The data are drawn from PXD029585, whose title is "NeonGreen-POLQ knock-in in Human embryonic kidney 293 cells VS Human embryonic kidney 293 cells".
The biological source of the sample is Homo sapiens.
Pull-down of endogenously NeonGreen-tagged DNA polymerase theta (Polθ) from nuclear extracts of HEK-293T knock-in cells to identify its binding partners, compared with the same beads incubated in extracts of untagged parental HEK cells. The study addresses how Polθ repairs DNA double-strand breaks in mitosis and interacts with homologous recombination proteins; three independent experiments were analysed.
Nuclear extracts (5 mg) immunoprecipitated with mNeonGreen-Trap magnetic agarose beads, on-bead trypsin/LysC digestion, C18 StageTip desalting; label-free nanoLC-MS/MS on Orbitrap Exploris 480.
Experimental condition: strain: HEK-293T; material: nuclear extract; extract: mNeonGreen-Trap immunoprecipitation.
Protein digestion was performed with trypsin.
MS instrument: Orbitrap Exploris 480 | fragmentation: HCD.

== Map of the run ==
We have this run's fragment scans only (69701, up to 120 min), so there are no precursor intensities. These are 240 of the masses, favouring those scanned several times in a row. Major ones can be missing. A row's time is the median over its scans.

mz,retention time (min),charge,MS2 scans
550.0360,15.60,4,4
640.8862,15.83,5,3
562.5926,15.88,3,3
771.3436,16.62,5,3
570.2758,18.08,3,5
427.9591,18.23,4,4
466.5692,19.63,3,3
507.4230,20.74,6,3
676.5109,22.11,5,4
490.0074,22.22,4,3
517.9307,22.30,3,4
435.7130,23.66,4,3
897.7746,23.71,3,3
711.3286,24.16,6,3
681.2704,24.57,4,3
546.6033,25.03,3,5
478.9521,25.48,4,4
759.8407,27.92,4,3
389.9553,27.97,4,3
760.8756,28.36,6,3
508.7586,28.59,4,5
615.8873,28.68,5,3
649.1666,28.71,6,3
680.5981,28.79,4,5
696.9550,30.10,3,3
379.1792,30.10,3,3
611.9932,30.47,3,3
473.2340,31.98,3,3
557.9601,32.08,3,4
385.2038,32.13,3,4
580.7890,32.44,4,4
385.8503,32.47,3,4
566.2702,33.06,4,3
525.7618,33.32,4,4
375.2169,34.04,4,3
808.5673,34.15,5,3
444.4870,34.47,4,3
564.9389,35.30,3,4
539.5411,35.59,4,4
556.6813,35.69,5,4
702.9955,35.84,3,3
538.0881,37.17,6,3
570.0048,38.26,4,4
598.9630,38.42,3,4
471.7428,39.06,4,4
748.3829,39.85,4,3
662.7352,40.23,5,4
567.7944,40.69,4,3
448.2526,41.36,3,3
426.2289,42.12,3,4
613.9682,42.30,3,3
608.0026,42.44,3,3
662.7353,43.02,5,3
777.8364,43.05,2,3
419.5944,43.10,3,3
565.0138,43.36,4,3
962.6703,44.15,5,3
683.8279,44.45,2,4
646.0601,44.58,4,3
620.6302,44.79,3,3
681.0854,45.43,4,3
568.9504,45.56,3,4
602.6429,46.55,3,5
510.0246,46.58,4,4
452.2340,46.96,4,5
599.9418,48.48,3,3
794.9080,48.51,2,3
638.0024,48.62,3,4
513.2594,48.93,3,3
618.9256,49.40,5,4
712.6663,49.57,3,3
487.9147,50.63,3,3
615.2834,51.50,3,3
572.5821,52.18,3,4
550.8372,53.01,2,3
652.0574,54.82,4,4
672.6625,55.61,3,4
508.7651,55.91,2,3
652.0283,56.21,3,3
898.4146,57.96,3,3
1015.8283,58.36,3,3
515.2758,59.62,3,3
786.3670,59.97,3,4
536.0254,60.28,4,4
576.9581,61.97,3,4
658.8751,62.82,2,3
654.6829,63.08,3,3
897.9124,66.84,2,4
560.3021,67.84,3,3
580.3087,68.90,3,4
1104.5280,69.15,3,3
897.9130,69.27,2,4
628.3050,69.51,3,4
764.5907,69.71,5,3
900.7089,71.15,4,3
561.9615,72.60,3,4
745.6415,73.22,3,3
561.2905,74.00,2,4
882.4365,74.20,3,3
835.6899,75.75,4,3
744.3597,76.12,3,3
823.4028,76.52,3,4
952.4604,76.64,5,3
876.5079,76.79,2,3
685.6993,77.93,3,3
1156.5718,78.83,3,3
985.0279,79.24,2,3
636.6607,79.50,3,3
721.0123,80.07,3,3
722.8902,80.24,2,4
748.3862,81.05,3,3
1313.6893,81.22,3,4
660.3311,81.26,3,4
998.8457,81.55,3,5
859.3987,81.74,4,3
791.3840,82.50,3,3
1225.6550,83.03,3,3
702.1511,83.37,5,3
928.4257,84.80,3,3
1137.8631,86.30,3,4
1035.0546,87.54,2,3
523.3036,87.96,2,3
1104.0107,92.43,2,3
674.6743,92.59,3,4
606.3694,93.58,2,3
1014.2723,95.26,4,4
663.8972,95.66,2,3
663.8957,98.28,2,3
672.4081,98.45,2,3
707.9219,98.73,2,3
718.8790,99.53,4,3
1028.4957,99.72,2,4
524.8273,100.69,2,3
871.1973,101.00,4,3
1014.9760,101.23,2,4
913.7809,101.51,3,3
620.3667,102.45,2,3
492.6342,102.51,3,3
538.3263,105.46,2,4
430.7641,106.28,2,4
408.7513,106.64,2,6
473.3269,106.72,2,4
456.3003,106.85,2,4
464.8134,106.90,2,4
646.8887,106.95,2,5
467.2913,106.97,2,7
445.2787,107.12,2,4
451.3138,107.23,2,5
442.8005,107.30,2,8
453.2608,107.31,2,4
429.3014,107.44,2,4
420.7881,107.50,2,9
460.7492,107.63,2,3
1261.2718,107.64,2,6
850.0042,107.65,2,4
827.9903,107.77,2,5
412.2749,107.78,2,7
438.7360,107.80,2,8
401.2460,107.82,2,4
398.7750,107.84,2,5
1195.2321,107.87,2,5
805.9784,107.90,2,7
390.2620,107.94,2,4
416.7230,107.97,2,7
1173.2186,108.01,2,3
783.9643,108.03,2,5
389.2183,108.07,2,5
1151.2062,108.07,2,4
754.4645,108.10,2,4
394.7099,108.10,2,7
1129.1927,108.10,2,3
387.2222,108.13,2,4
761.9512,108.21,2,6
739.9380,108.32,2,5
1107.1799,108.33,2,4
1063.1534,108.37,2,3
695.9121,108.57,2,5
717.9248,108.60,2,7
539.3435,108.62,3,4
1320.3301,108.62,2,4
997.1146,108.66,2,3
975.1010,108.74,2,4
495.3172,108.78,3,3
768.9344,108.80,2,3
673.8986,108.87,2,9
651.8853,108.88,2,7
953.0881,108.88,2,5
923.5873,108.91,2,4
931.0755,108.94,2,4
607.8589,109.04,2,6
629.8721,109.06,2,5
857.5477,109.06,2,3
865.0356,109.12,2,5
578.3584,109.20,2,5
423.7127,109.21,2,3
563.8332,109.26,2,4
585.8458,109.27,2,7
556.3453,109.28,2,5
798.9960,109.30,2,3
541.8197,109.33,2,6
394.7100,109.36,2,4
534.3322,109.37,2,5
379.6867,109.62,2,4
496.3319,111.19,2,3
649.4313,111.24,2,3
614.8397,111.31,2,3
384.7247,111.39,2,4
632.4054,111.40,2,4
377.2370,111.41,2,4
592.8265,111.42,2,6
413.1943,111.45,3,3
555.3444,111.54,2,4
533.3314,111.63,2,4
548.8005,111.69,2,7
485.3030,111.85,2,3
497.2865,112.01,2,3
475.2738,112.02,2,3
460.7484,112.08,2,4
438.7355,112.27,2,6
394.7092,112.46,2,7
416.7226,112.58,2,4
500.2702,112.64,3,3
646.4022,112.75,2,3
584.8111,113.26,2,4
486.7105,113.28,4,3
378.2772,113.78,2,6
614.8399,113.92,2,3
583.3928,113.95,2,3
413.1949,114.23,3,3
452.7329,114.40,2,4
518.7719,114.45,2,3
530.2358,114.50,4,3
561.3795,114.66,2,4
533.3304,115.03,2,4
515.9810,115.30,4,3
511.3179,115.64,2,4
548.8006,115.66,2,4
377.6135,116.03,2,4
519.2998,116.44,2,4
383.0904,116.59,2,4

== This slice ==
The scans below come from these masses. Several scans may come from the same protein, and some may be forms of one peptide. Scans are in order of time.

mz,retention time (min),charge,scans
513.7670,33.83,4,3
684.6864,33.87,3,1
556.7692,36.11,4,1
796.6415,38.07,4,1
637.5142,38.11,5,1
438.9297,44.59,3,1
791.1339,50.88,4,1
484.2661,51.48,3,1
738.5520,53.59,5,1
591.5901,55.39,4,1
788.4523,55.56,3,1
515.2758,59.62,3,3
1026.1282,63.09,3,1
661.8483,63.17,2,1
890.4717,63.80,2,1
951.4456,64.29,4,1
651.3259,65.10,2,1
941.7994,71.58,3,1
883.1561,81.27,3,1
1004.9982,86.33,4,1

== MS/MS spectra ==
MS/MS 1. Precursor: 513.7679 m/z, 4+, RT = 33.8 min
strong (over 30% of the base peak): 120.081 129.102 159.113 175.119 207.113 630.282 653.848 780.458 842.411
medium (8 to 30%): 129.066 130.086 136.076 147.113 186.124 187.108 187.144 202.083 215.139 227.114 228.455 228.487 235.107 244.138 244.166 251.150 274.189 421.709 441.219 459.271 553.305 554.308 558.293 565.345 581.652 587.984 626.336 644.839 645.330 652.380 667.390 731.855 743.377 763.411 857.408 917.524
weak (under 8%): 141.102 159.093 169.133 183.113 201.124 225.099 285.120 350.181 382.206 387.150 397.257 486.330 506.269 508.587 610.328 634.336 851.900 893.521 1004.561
Call: SRPSSDLNNSTLQSPAHLK 0.99
Source protein: Serine/threonine-protein kinase MARK1 (MARK1, Q9P0L2)
Ions assigned:
* 129.102 = y1-H2O+
* 130.086 = y1-NH3+
* 147.113 = y1+
* 227.114 = b2-NH3+
* 244.138 = b2+
* 382.206 = y7-NH3++
* 387.150 = internal PSSD
* 397.257 = y3+
* 565.345 = y5+
* 630.282 = b6+
* 652.380 = y6+
* 743.377 = b7+
* 763.411 = y7-NH3+
* 857.408 = b8+
* 893.521 = y8+

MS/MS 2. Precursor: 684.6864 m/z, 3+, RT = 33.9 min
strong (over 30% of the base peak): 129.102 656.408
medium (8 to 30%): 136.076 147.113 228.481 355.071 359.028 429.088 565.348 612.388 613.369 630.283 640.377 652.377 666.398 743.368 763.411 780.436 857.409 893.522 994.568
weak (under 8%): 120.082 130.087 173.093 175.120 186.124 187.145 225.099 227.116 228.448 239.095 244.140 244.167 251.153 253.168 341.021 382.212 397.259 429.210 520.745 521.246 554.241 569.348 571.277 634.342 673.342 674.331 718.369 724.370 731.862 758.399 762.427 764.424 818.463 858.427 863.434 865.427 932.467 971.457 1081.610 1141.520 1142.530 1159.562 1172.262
The same neutral mass as scan 1, at another charge and at about the same time. Shared peaks include that scan's b6+, b7+, b8+, y1+, y3+, y5+, y6+ and y8+.
Call: SRPSSDLNNSTLQSPAHLK 0.99
Source protein: Serine/threonine-protein kinase MARK1 (MARK1, Q9P0L2)
Ions assigned:
* 129.102 = y1-H2O+
* 130.087 = y1-NH3+
* 147.113 = y1+
* 227.116 = b2-NH3+
* 244.140 = b2+
* 382.212 = y7-NH3++
* 397.259 = y3+
* 429.210 = b8++
* 520.745 = b10-H2O++
* 565.348 = y5+
* 630.283 = b6+
* 652.377 = y6+
* 743.368 = b7+
* 762.427 = y7-H2O+
* 763.411 = y7-NH3+
* 780.436 = y7+
* 857.409 = b8+
* 893.522 = y8+
* 971.457 = b9+
* 994.568 = y9+
* 1081.610 = y10+
* 1141.520 = b11-H2O+
* 1142.530 = b11-H2O+ 13C

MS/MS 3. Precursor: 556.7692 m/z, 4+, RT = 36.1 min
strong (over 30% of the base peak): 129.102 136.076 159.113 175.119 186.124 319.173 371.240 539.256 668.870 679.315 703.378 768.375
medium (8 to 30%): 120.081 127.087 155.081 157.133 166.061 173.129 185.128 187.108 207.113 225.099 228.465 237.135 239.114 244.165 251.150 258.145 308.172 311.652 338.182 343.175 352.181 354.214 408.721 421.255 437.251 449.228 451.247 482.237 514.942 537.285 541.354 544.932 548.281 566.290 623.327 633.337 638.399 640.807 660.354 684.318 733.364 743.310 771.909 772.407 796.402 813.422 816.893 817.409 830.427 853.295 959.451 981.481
Call: SVAYNGPPASPSHETGAFAHAR 0.90
Source protein: Serine/threonine-protein kinase MARK1 (MARK1, Q9P0L2)
Ions assigned:
* 120.081 = F immonium
* 136.076 = Y immonium
* 159.113 = a2+
* 175.119 = y1+
* 187.108 = b2+
* 258.145 = b3+
* 544.932 = y16+++
* 640.807 = y12++
* 684.318 = y13++
* 768.375 = y15++
* 816.893 = y16++
* 830.427 = y8+
* 959.451 = y9+
Likely interfering peptide: IAVHPDYQGM[+15.9949]GYGSR, charge 3, m/z 556.26; its peaks: b2+ 185.128, y3+ 319.173, b4+ 421.255, y4+ 482.237, y5+ 539.256, b6+ 633.337, y7+ 743.310, b7+ 796.402, b9+ 981.481

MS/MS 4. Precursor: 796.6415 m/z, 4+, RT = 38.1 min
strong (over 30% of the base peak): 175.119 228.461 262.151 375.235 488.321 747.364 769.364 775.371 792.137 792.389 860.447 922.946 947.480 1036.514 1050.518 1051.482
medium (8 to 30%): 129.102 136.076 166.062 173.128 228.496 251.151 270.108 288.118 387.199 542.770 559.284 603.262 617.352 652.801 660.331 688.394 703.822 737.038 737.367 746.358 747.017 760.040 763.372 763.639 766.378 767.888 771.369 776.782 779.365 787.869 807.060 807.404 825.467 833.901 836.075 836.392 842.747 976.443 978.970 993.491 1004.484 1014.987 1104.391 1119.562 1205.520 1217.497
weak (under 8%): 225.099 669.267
Call: DGSEAYRPGTTQRVPAASPSAHSISTATPDR 0.90
Source protein: Serine/threonine-protein kinase MARK1 (MARK1, Q9P0L2)
Ions assigned:
* 136.076 = Y immonium
* 175.119 = y1+
* 225.099 = internal HS
* 270.108 = internal SEA-H2O
* 288.118 = internal SEA
* 387.199 = y3+
* 542.770 = y10++
* 559.284 = y5+
* 660.331 = y6+
* 746.358 = b22+++
* 747.364 = y7+
* 767.888 = y30++++
* 775.371 = b23+++
* 792.137 = precursor-H2O++++
* 792.389 = precursor-NH3++++
* 860.447 = y8+
* 922.946 = b18++
* 947.480 = y9+
* 1014.987 = b20++
* 1050.518 = b21++

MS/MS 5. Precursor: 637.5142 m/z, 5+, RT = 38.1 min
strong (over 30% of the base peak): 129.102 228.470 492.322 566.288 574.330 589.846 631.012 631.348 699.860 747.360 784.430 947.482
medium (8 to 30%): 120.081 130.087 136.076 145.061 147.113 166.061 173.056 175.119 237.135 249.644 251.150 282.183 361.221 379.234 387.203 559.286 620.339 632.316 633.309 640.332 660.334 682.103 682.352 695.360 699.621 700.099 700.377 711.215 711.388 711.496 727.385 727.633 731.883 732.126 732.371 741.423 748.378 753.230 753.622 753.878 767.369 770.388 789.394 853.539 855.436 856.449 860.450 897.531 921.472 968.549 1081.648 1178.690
The same neutral mass as scan 4, at another charge and at about the same time. Shared peaks include scan 4's y1+, y3+, y5+, y6+, y7+, y8+ and y9+.
Call: DGSEAYRPGTTQRVPAASPSAHSISTATPDR 0.90
Source protein: Serine/threonine-protein kinase MARK1 (MARK1, Q9P0L2)
Ions assigned:
* 136.076 = Y immonium
* 145.061 = a2+
* 173.056 = b2+
* 175.119 = y1+
* 387.203 = y3+
* 559.286 = y5+
* 660.334 = y6+
* 747.360 = y7+
* 860.450 = y8+
* 947.482 = y9+

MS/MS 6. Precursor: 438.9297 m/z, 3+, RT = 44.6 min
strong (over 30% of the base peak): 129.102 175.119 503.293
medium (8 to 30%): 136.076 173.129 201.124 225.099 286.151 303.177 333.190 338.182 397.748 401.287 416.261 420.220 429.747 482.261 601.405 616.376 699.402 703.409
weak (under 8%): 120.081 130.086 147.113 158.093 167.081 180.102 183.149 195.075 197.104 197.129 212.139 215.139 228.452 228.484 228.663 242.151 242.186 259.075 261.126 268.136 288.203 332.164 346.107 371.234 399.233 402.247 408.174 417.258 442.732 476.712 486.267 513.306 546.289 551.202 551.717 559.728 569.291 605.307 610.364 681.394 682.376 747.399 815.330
Call: LKELQSLSLQR 0.98
Source protein: Distal membrane-arm assembly complex protein 2 (DMAC2, Q9NW81)
Ions assigned:
* 158.093 = y1-NH3+
* 173.129 = internal SL-CO
* 175.119 = y1+
* 201.124 = internal SL
* 242.151 = internal LQ
* 242.186 = b2+
* 286.151 = y2-NH3+
* 303.177 = y2+
* 399.233 = y3-NH3+
* 416.261 = y3+
* 486.267 = y4-NH3+
* 503.293 = y4+
* 616.376 = y5+
* 681.394 = b6-H2O+
* 682.376 = b6-NH3+
* 699.402 = b6+
* 703.409 = y6+

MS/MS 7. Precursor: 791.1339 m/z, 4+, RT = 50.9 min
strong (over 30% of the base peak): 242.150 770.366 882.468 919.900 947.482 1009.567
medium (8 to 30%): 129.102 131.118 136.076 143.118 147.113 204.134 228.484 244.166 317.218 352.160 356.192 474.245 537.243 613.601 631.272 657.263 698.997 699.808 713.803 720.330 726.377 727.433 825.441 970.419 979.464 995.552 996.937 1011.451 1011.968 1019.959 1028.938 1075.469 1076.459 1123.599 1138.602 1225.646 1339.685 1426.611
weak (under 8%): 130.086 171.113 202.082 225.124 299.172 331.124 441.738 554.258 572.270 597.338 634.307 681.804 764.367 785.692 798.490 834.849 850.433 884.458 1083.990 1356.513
Call: not identified

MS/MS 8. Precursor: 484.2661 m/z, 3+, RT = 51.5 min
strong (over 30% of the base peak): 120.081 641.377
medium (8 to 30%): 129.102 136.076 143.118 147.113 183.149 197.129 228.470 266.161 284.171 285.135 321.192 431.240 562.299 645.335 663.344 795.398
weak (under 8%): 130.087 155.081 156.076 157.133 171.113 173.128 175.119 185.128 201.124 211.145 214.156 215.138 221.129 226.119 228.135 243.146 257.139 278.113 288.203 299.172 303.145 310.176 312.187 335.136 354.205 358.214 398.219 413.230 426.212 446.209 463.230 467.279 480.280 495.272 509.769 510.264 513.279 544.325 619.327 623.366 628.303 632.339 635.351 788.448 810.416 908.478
Call: KNYGVTFPIFHK 0.99
Source protein: Probable glutathione peroxidase 8 (GPX8, Q8TED1)
Ions assigned:
* 120.081 = F immonium
* 129.102 = y1-H2O+
* 130.087 = y1-NH3+
* 136.076 = Y immonium
* 147.113 = y1+
* 173.128 = internal VT-CO
* 183.149 = internal PI-CO
* 201.124 = internal VT
* 211.145 = internal PI
* 226.119 = b2-NH3+
* 243.146 = b2+
* 257.139 = internal FH-CO
* 266.161 = y2-H2O+
* 278.113 = internal NY
* 284.171 = y2+
* 285.135 = internal FH
* 321.192 = y5++
* 335.136 = internal NYG
* 358.214 = internal FPI
* 398.219 = internal IFH
* 413.230 = y3-H2O+
* 431.240 = y3+
* 463.230 = b4+
* 495.272 = internal PIFH
* 544.325 = y4+
* 562.299 = b5+
* 635.351 = a6+
* 641.377 = y5+
* 645.335 = b6-H2O+
* 663.344 = b6+
* 788.448 = y6+
* 810.416 = b7+

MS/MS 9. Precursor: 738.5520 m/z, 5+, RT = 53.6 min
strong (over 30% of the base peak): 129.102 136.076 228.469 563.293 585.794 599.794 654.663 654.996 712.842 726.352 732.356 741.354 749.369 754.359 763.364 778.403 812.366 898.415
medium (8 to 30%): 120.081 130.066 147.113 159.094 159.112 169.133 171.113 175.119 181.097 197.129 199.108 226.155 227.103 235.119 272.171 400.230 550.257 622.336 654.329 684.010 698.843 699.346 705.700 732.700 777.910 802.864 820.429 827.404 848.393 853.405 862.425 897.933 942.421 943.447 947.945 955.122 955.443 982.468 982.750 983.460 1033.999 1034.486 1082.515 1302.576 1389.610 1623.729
Call: ERDSERAPASVPETPTAVTAPHSSSWDTYYQPR 0.99
Source protein: Phosphatidylserine lipase ABHD16A (ABHD16A, O95870)
Ions assigned:
* 136.076 = Y immonium
* 159.094 = W immonium
* 169.133 = internal VP-CO
* 171.113 = internal AV
* 175.119 = y1+
* 181.097 = internal TP-H2O
* 197.129 = internal VP
* 199.108 = internal TP
* 227.103 = internal PE
* 235.119 = internal PH
* 272.171 = y2+
* 400.230 = y3+
* 550.257 = b10++
* 563.293 = y4+
* 599.794 = b11++
* 712.842 = b13++
* 726.352 = y5+
* 754.359 = b14-H2O++
* 763.364 = b14++
* 812.366 = y13++
* 827.404 = y6+
* 853.405 = b16-H2O++
* 862.425 = b16++
* 897.933 = b17++
* 898.415 = y15++
* 942.421 = y7+
* 947.945 = y16++
* 983.460 = y17++
* 1033.999 = y18++
* 1082.515 = y19++
* 1302.576 = y10+
* 1389.610 = y11+
* 1623.729 = y13+

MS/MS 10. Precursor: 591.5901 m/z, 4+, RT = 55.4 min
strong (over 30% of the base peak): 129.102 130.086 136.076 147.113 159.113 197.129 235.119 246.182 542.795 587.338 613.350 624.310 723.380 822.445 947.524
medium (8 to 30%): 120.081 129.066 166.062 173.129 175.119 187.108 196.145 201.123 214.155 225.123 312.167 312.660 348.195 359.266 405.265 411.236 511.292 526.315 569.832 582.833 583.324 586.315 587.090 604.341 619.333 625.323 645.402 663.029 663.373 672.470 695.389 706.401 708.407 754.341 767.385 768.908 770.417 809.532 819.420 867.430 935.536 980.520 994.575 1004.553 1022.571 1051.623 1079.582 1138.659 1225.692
Call: QLENRVVLSVSSGGQHTVLLVK 0.90
Source protein: Regulator of chromosome condensation (RCC1, P18754)
Ions assigned:
* 129.102 = y1-H2O+
* 130.086 = y1-NH3+
* 147.113 = y1+
* 159.113 = internal SV-CO
* 173.129 = internal LS-CO
* 187.108 = internal SV
* 201.123 = internal LS
* 214.155 = a2+
* 225.123 = b2-NH3+
* 246.182 = y2+
* 312.167 = b5-H2O++
* 312.660 = b5-NH3++
* 359.266 = y3+
* 405.265 = y7++
* 411.236 = b7-H2O++
* 511.292 = b9-H2O++
* 526.315 = y10++
* 569.832 = b10++
* 587.090 = precursor-H2O++++
* 587.338 = precursor-NH3++++
* 604.341 = b11-H2O++
* 613.350 = b11++
* 624.310 = b5-NH3+
* 672.470 = y6+
* 706.401 = y14++
* 723.380 = b6-NH3+
* 768.908 = b15-H2O++
* 809.532 = y7+
* 822.445 = b7-NH3+
* 935.536 = b8-NH3+
* 1022.571 = b9-NH3+
* 1051.623 = y10+
* 1138.659 = b10+
* 1225.692 = b11+

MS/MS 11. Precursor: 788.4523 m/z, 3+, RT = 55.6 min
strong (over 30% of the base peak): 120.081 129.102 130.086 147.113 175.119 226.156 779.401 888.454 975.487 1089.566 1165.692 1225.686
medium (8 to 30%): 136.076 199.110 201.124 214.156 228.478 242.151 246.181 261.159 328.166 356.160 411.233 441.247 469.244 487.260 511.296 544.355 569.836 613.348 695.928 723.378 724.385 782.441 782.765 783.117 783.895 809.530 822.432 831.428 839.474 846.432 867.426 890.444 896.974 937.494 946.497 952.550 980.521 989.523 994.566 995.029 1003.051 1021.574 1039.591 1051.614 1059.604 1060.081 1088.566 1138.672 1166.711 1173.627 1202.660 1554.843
Same neutral mass as scan 10, in a different charge state and at about the same time. The peaks in common include scan 10's b10+, b10++, b11+, b11++, y1+, y2+, y7+ and y10+.
Call: QLENRVVLSVSSGGQHTVLLVK 0.99
Source protein: Regulator of chromosome condensation (RCC1, P18754)
Ions assigned:
* 129.102 = y1-H2O+
* 130.086 = y1-NH3+
* 147.113 = y1+
* 201.124 = internal LS
* 214.156 = a2+
* 242.151 = b2+
* 246.181 = y2+
* 411.233 = b7-H2O++
* 511.296 = b9-H2O++
* 569.836 = b10++
* 613.348 = b11++
* 723.378 = b6-NH3+
* 782.441 = precursor-H2O+++
* 782.765 = precursor-NH3+++
* 809.530 = y7+
* 822.432 = b7-NH3+
* 839.474 = b7+
* 846.432 = b16++
* 888.454 = b17-NH3++
* 896.974 = b17++
* 937.494 = b18-H2O++
* 946.497 = b18++
* 952.550 = b8+
* 1003.051 = b19++
* 1021.574 = b9-H2O+
* 1039.591 = b9+
* 1051.614 = y10+
* 1059.604 = b20++
* 1138.672 = b10+
* 1225.686 = b11+
* 1554.843 = b15+

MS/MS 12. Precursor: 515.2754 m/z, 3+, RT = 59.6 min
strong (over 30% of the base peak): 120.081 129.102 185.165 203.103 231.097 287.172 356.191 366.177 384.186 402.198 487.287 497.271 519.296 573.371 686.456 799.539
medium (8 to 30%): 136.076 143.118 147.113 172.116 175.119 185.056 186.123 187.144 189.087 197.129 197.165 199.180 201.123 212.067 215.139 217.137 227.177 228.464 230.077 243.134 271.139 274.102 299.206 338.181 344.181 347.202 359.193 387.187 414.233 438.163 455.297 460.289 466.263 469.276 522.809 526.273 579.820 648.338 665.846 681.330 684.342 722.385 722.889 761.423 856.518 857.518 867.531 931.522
Call: DNNGVIGLLEPM[+15.9949]KK 0.90
Source protein: Regulator of chromosome condensation (RCC1, P18754)
Ions assigned:
* 129.102 = y1-H2O+
* 147.113 = y1+
* 212.067 = b2-H2O+
* 230.077 = b2+
* 455.297 = y4-CH4SO+
* 466.263 = y8++
* 519.296 = y4+
* 522.809 = y9++
* 648.338 = y5+
* 761.423 = y6+
* 867.531 = y8-CH4SO+
* 931.522 = y8+
Likely interfering peptide: TEIIILATR, charge 2, m/z 515.32; its peaks: y1+ 175.119, b2+ 231.097, b3+ 344.181, y3+ 347.202, y4+ 460.289, y5+ 573.371, y6+ 686.456, y7+ 799.539

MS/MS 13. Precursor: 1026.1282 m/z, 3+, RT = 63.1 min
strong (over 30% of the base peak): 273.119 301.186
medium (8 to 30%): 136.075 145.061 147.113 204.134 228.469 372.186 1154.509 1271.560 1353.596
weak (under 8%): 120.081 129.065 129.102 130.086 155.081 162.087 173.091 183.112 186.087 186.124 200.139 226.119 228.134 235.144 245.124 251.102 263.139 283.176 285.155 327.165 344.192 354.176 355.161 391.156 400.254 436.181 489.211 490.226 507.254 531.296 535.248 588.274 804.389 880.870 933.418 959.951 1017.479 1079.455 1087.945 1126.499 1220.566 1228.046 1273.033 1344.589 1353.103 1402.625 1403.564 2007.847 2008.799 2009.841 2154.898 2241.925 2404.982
Call: SGQVYSFGCNDEGALGRDTSVEGSEMVPGK 0.99
Source protein: Regulator of chromosome condensation (RCC1, P18754)
Ions assigned:
* 120.081 = F immonium
* 129.065 = internal GA
* 129.102 = y1-H2O+
* 130.086 = y1-NH3+
* 136.075 = Y immonium
* 145.061 = b2+
* 147.113 = y1+
* 155.081 = internal PG
* 186.087 = internal GQ
* 186.124 = y2-H2O+
* 200.139 = internal QV-CO
* 204.134 = y2+
* 228.134 = internal QV
* 235.144 = internal VY-CO
* 245.124 = a3+
* 251.102 = internal YS
* 263.139 = internal VY
* 273.119 = b3+
* 283.176 = y3-H2O+
* 285.155 = internal GQV
* 301.186 = y3+
* 344.192 = a4+
* 354.176 = b4-H2O+
* 355.161 = b4-NH3+
* 372.186 = b4+
* 400.254 = y4+
* 507.254 = a5+
* 531.296 = y5+
* 535.248 = b5+
* 804.389 = y8+
* 959.951 = y19++
* 1017.479 = y20++
* 1154.509 = y23++
* 1228.046 = y24++
* 1271.560 = y25++
* 1344.589 = y26-NH3++
* 1353.103 = y26++
* 1353.596 = y26++ 13C
* 1402.625 = y27++

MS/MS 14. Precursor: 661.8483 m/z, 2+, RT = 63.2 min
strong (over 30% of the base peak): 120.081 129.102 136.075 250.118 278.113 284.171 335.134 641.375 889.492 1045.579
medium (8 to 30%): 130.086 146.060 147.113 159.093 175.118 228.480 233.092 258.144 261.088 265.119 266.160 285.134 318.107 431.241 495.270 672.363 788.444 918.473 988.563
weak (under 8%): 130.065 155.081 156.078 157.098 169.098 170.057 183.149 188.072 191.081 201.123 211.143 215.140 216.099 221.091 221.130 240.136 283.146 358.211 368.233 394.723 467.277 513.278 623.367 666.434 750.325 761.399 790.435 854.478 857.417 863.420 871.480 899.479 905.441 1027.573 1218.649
Compared with scan 8, this peptide measures about 128.09 Da lighter. Recurring here: that scan's y1+, y2+, y3+, y5+ and y6+. Moved by the same mass: scan 8's b4+ to 335.134 (b3+ here).
Call: NYGVTFPIFHK 0.99
Source protein: Probable glutathione peroxidase 8 (GPX8, Q8TED1)
Ions assigned:
* 120.081 = F immonium
* 129.102 = y1-H2O+
* 130.086 = y1-NH3+
* 136.075 = Y immonium
* 147.113 = y1+
* 157.098 = internal GV
* 183.149 = internal PI-CO
* 201.123 = internal VT
* 211.143 = internal PI
* 221.091 = internal YG
* 240.136 = internal GVT-H2O
* 250.118 = a2+
* 258.144 = internal GVT
* 261.088 = b2-NH3+
* 266.160 = y2-H2O+
* 278.113 = b2+
* 284.171 = y2+
* 285.134 = internal FH
* 318.107 = b3-NH3+
* 335.134 = b3+
* 358.211 = internal FPI
* 394.723 = y6++
* 431.241 = y3+
* 495.270 = internal PIFH
* 641.375 = y5+
* 788.444 = y6+
* 871.480 = y7-H2O+
* 889.492 = y7+
* 988.563 = y8+
* 1027.573 = y9-H2O+
* 1045.579 = y9+

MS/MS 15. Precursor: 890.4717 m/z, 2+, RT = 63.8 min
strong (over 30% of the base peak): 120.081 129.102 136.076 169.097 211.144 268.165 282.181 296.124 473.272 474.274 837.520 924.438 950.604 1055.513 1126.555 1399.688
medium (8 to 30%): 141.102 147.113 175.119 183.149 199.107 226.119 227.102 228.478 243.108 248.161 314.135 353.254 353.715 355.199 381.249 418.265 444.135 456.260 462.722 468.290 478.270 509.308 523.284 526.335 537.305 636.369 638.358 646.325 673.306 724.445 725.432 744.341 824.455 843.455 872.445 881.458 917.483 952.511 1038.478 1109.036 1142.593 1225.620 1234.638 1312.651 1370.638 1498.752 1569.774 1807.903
Call: LPAVSSVACGASVGYAVTK 0.99
Source protein: Regulator of chromosome condensation (RCC1, P18754)
Ions assigned:
* 129.102 = y1-H2O+
* 136.076 = Y immonium
* 147.113 = y1+
* 183.149 = a2+
* 211.144 = b2+
* 248.161 = y2+
* 268.165 = internal PAV
* 282.181 = b3+
* 353.254 = a4+
* 355.199 = internal PAVS
* 381.249 = b4+
* 418.265 = y4+
* 468.290 = b5+
* 537.305 = b6-H2O+
* 636.369 = b7-H2O+
* 638.358 = y6+
* 725.432 = b8+
* 824.455 = y8+
* 881.458 = precursor-H2O++
* 952.511 = y10+
* 1038.478 = y11-NH3+
* 1055.513 = y11+
* 1126.555 = y12+
* 1142.593 = b13+
* 1225.620 = y13+
* 1312.651 = y14+
* 1399.688 = y15+
* 1498.752 = y16+
* 1569.774 = y17+

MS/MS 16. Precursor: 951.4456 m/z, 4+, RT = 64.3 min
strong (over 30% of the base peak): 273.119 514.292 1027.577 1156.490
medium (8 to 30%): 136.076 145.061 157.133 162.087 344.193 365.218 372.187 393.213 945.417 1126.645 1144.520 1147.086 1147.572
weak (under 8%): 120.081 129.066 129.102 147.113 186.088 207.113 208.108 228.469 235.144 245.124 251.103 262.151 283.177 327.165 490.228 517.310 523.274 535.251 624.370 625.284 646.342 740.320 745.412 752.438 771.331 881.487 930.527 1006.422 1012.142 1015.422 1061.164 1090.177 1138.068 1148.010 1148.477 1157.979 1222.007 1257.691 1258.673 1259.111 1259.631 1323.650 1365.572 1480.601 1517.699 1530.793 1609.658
Relative to scan 13, this peptide measures about 726.39 Da heavier. The peaks in common include scan 13's b2+, b3+, b4+, b5+ and y1+. Moved by the same mass: scan 13's y2+ to 930.527 (y8+ here), y3+ to 1027.577 (y9+ here), y4+ to 1126.645 (y10+ here), y5+ to 1257.691 (y11+ here), y8+ to 1530.793 (y14+ here).
Call: SGQVYSFGCNDEGALGRDTSVEGSEMVPGKVELQEK 0.90
Source protein: Regulator of chromosome condensation (RCC1, P18754)
Ions assigned:
* 120.081 = F immonium
* 129.066 = internal GA
* 129.102 = y1-H2O+
* 136.076 = Y immonium
* 145.061 = b2+
* 147.113 = y1+
* 186.088 = internal GQ
* 245.124 = a3+
* 251.103 = internal YS
* 273.119 = b3+
* 283.177 = internal PGK
* 344.193 = a4+
* 372.187 = b4+
* 514.292 = y9++
* 535.251 = b5+
* 624.370 = internal PGKVEL
* 646.342 = y5+
* 745.412 = y6+
* 930.527 = y8+
* 1012.142 = y29+++
* 1027.577 = y9+
* 1061.164 = y30+++
* 1090.177 = y31+++
* 1126.645 = y10+
* 1138.068 = y21++
* 1144.520 = y32+++
* 1156.490 = b23-H2O++
* 1257.691 = y11+
* 1517.699 = y29++
* 1530.793 = y14+

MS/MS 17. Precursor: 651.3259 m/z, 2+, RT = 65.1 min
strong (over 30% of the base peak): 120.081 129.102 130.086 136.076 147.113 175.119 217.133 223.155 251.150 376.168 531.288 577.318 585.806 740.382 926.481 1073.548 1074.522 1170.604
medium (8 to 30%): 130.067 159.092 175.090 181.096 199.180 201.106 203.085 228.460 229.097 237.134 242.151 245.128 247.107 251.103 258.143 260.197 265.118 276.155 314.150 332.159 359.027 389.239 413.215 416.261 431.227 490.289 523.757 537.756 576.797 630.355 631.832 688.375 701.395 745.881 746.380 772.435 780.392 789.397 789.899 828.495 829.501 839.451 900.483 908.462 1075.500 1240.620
Call: MPFSVYSTLEK 0.99
Source protein: BCL11 transcription factor A (BCL11A, Q9H165) (or a close relative)
Ions assigned:
* 120.081 = F immonium
* 129.102 = y1-H2O+
* 130.086 = y1-NH3+
* 136.076 = Y immonium
* 147.113 = y1+
* 201.106 = a2+
* 217.133 = internal PF-CO
* 245.128 = internal PF
* 251.103 = internal YS
* 258.143 = y2-H2O+
* 276.155 = y2+
* 314.150 = internal PFS-H2O
* 332.159 = internal PFS
* 376.168 = b3+
* 389.239 = y3+
* 431.227 = internal PFSV
* 490.289 = y4+
* 576.797 = y10-H2O++
* 577.318 = y5+
* 585.806 = y10++
* 740.382 = y6+
* 839.451 = y7+
* 926.481 = y8+
* 1073.548 = y9+
* 1170.604 = y10+
Likely interfering peptide: EYLDYDDTRYHTMQAAVDAVAR, charge 4, m/z 651.55; its peaks: y1+ 175.119, y4+ 416.261, y5+ 531.288, y6+ 630.355, y7+ 701.395, y8+ 772.435, y9+ 900.483

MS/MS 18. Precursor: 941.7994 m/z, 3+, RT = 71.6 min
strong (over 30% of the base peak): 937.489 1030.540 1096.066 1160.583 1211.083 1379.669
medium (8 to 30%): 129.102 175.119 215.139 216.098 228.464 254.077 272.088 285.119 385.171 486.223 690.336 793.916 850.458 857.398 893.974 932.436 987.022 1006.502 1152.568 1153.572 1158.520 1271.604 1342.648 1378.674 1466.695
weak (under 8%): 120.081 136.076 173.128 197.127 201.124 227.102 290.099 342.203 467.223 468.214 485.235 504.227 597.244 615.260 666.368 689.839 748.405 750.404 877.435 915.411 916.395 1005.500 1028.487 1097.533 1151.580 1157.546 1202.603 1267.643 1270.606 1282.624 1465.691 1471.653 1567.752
Call: DSSLTEMSVSSISSAGSSVASAVPSARPR 0.90
Source protein: Serine/threonine-protein kinase MARK1 (MARK1, Q9P0L2)
Ions assigned:
* 175.119 = y1+
* 197.127 = internal VP
* 215.139 = internal LT
* 216.098 = internal SAG
* 272.088 = b3-H2O+
* 290.099 = b3+
* 342.203 = y6++
* 385.171 = b4-H2O+
* 486.223 = b5-H2O+
* 504.227 = b5+
* 615.260 = b6-H2O+
* 666.368 = y6-NH3+
* 750.404 = y16++
* 793.916 = y17++
* 850.458 = y18++
* 893.974 = y19++
* 937.489 = y20++
* 987.022 = y21++
* 1030.540 = y22++
* 1096.066 = y23++
* 1151.580 = y24-H2O++
* 1160.583 = y24++
* 1202.603 = y25-NH3++
* 1267.643 = y26++
Likely interfering peptide: LSNTSPEFQEMSLLER, charge 2, m/z 940.96; its peaks: b2+ 201.124, y6+ 748.405, y8+ 1005.500, y9+ 1152.568, y11+ 1378.674, y12+ 1465.691

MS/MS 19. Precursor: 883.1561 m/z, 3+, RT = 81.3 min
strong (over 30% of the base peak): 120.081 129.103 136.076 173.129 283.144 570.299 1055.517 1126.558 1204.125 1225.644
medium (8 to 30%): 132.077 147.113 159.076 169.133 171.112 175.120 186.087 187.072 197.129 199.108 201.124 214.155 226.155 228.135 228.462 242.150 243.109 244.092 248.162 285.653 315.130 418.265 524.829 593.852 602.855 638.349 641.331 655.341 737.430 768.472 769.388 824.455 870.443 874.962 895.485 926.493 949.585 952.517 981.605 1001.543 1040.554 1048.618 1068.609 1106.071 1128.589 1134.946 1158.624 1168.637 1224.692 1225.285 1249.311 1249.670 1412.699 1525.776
Compared with scan 15, the neutral mass is about 867.52 Da heavier. The peaks in common include scan 15's y2+, y4+, y6+, y8+, y10+, y11+, y12+ and y13+.
Call: SIPTLISRLPAVSSVACGASVGYAVTK 0.99
Source protein: Regulator of chromosome condensation (RCC1, P18754)
Ions assigned:
* 129.103 = y1-H2O+
* 136.076 = Y immonium
* 147.113 = y1+
* 173.129 = a2+
* 201.124 = b2+
* 248.162 = y2+
* 418.265 = y4+
* 638.349 = y6+
* 737.430 = y7+
* 824.455 = y8+
* 895.485 = y9+
* 952.517 = y10+
* 981.605 = b9+
* 1055.517 = y11+
* 1126.558 = y12+
* 1225.644 = y13+

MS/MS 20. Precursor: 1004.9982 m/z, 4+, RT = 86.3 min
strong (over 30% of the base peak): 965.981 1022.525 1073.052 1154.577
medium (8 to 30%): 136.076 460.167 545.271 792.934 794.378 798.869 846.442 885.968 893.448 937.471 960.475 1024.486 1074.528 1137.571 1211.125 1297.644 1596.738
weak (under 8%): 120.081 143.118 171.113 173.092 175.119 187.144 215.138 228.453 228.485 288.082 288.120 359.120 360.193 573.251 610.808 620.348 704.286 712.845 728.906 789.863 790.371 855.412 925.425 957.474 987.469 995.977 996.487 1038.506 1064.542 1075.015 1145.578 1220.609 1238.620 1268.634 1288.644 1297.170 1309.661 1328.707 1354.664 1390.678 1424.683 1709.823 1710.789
Call: VASGNDHLVMLTADGDLYTLGCGEQGQLGRVPELFANR 0.99
Source protein: Regulator of chromosome condensation (RCC1, P18754)
Ions assigned:
* 120.081 = F immonium
* 136.076 = Y immonium
* 143.118 = a2+
* 171.113 = b2+
* 173.092 = internal TA
* 175.119 = y1+
* 187.144 = internal LT-CO
* 215.138 = internal LT
* 288.082 = internal DGD
* 288.120 = internal TAD
* 359.120 = internal ADGD
* 610.808 = b12-H2O++
* 620.348 = y5+
* 712.845 = b14++
* 728.906 = y13++
* 789.863 = b16-H2O++
* 790.371 = b16-H2O++ 13C
* 792.934 = y14++
* 794.378 = b8+
* 798.869 = b16++
* 846.442 = y7+
* 855.412 = b17++
* 885.968 = y16++
* 893.448 = b9+
* 937.471 = y17++
* 957.474 = y18-NH3++
* 965.981 = y18++
* 987.469 = b19++
* 996.487 = a10+
* 1022.525 = y19++
* 1024.486 = b10+
* 1064.542 = y20-NH3++
* 1073.052 = y20++
* 1137.571 = b11+
* 1145.578 = y21-H2O++
* 1154.577 = y21++
* 1211.125 = y22++
* 1220.609 = b12-H2O+
* 1238.620 = b12+
* 1268.634 = y23++
* 1288.644 = y24-NH3++
* 1309.661 = b13+
* 1354.664 = y25++
* 1424.683 = b14+
* 1596.738 = b16+
* 1709.823 = b17+

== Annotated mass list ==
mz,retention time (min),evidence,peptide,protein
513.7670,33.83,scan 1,SRPSSDLNNSTLQSPAHLK,MARK1
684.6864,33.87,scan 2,SRPSSDLNNSTLQSPAHLK,MARK1
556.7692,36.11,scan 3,SVAYNGPPASPSHETGAFAHAR,MARK1
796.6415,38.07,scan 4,DGSEAYRPGTTQRVPAASPSAHSISTATPDR,MARK1
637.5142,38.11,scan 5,DGSEAYRPGTTQRVPAASPSAHSISTATPDR,MARK1
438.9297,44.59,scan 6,LKELQSLSLQR,DMAC2
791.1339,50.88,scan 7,no label,-
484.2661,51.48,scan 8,KNYGVTFPIFHK,GPX8
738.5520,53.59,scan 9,ERDSERAPASVPETPTAVTAPHSSSWDTYYQPR,ABHD16A
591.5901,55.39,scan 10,QLENRVVLSVSSGGQHTVLLVK,RCC1
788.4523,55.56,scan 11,QLENRVVLSVSSGGQHTVLLVK,RCC1
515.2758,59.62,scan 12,DNNGVIGLLEPM[+15.9949]KK,RCC1
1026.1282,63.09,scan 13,SGQVYSFGCNDEGALGRDTSVEGSEMVPGK,RCC1
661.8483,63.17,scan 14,NYGVTFPIFHK,GPX8
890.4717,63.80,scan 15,LPAVSSVACGASVGYAVTK,RCC1
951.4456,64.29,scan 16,SGQVYSFGCNDEGALGRDTSVEGSEMVPGKVELQEK,RCC1
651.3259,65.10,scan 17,MPFSVYSTLEK,BCL11A (or a close relative)
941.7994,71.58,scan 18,DSSLTEMSVSSISSAGSSVASAVPSARPR,MARK1
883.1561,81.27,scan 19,SIPTLISRLPAVSSVACGASVGYAVTK,RCC1
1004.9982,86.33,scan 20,VASGNDHLVMLTADGDLYTLGCGEQGQLGRVPELFANR,RCC1

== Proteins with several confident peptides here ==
- Scans 1, 2, 3, 4, 5 and 18: 4 peptides of Serine/threonine-protein kinase MARK1 (MARK1, Q9P0L2). These scans cover residues 390-408, 522-550, 571-601 and 624-645 of its 795 residues.
- Scans 8 and 14: 2 peptides of Probable glutathione peroxidase 8 (GPX8, Q8TED1). These scans cover residues 128-139 of its 209 residues.
- Scans 10, 11, 12, 13, 15, 16, 19 and 20: 7 peptides of Regulator of chromosome condensation (RCC1, P18754). These scans cover residues 85-120, 148-161, 177-214, 336-362 and 395-416 of its 421 residues.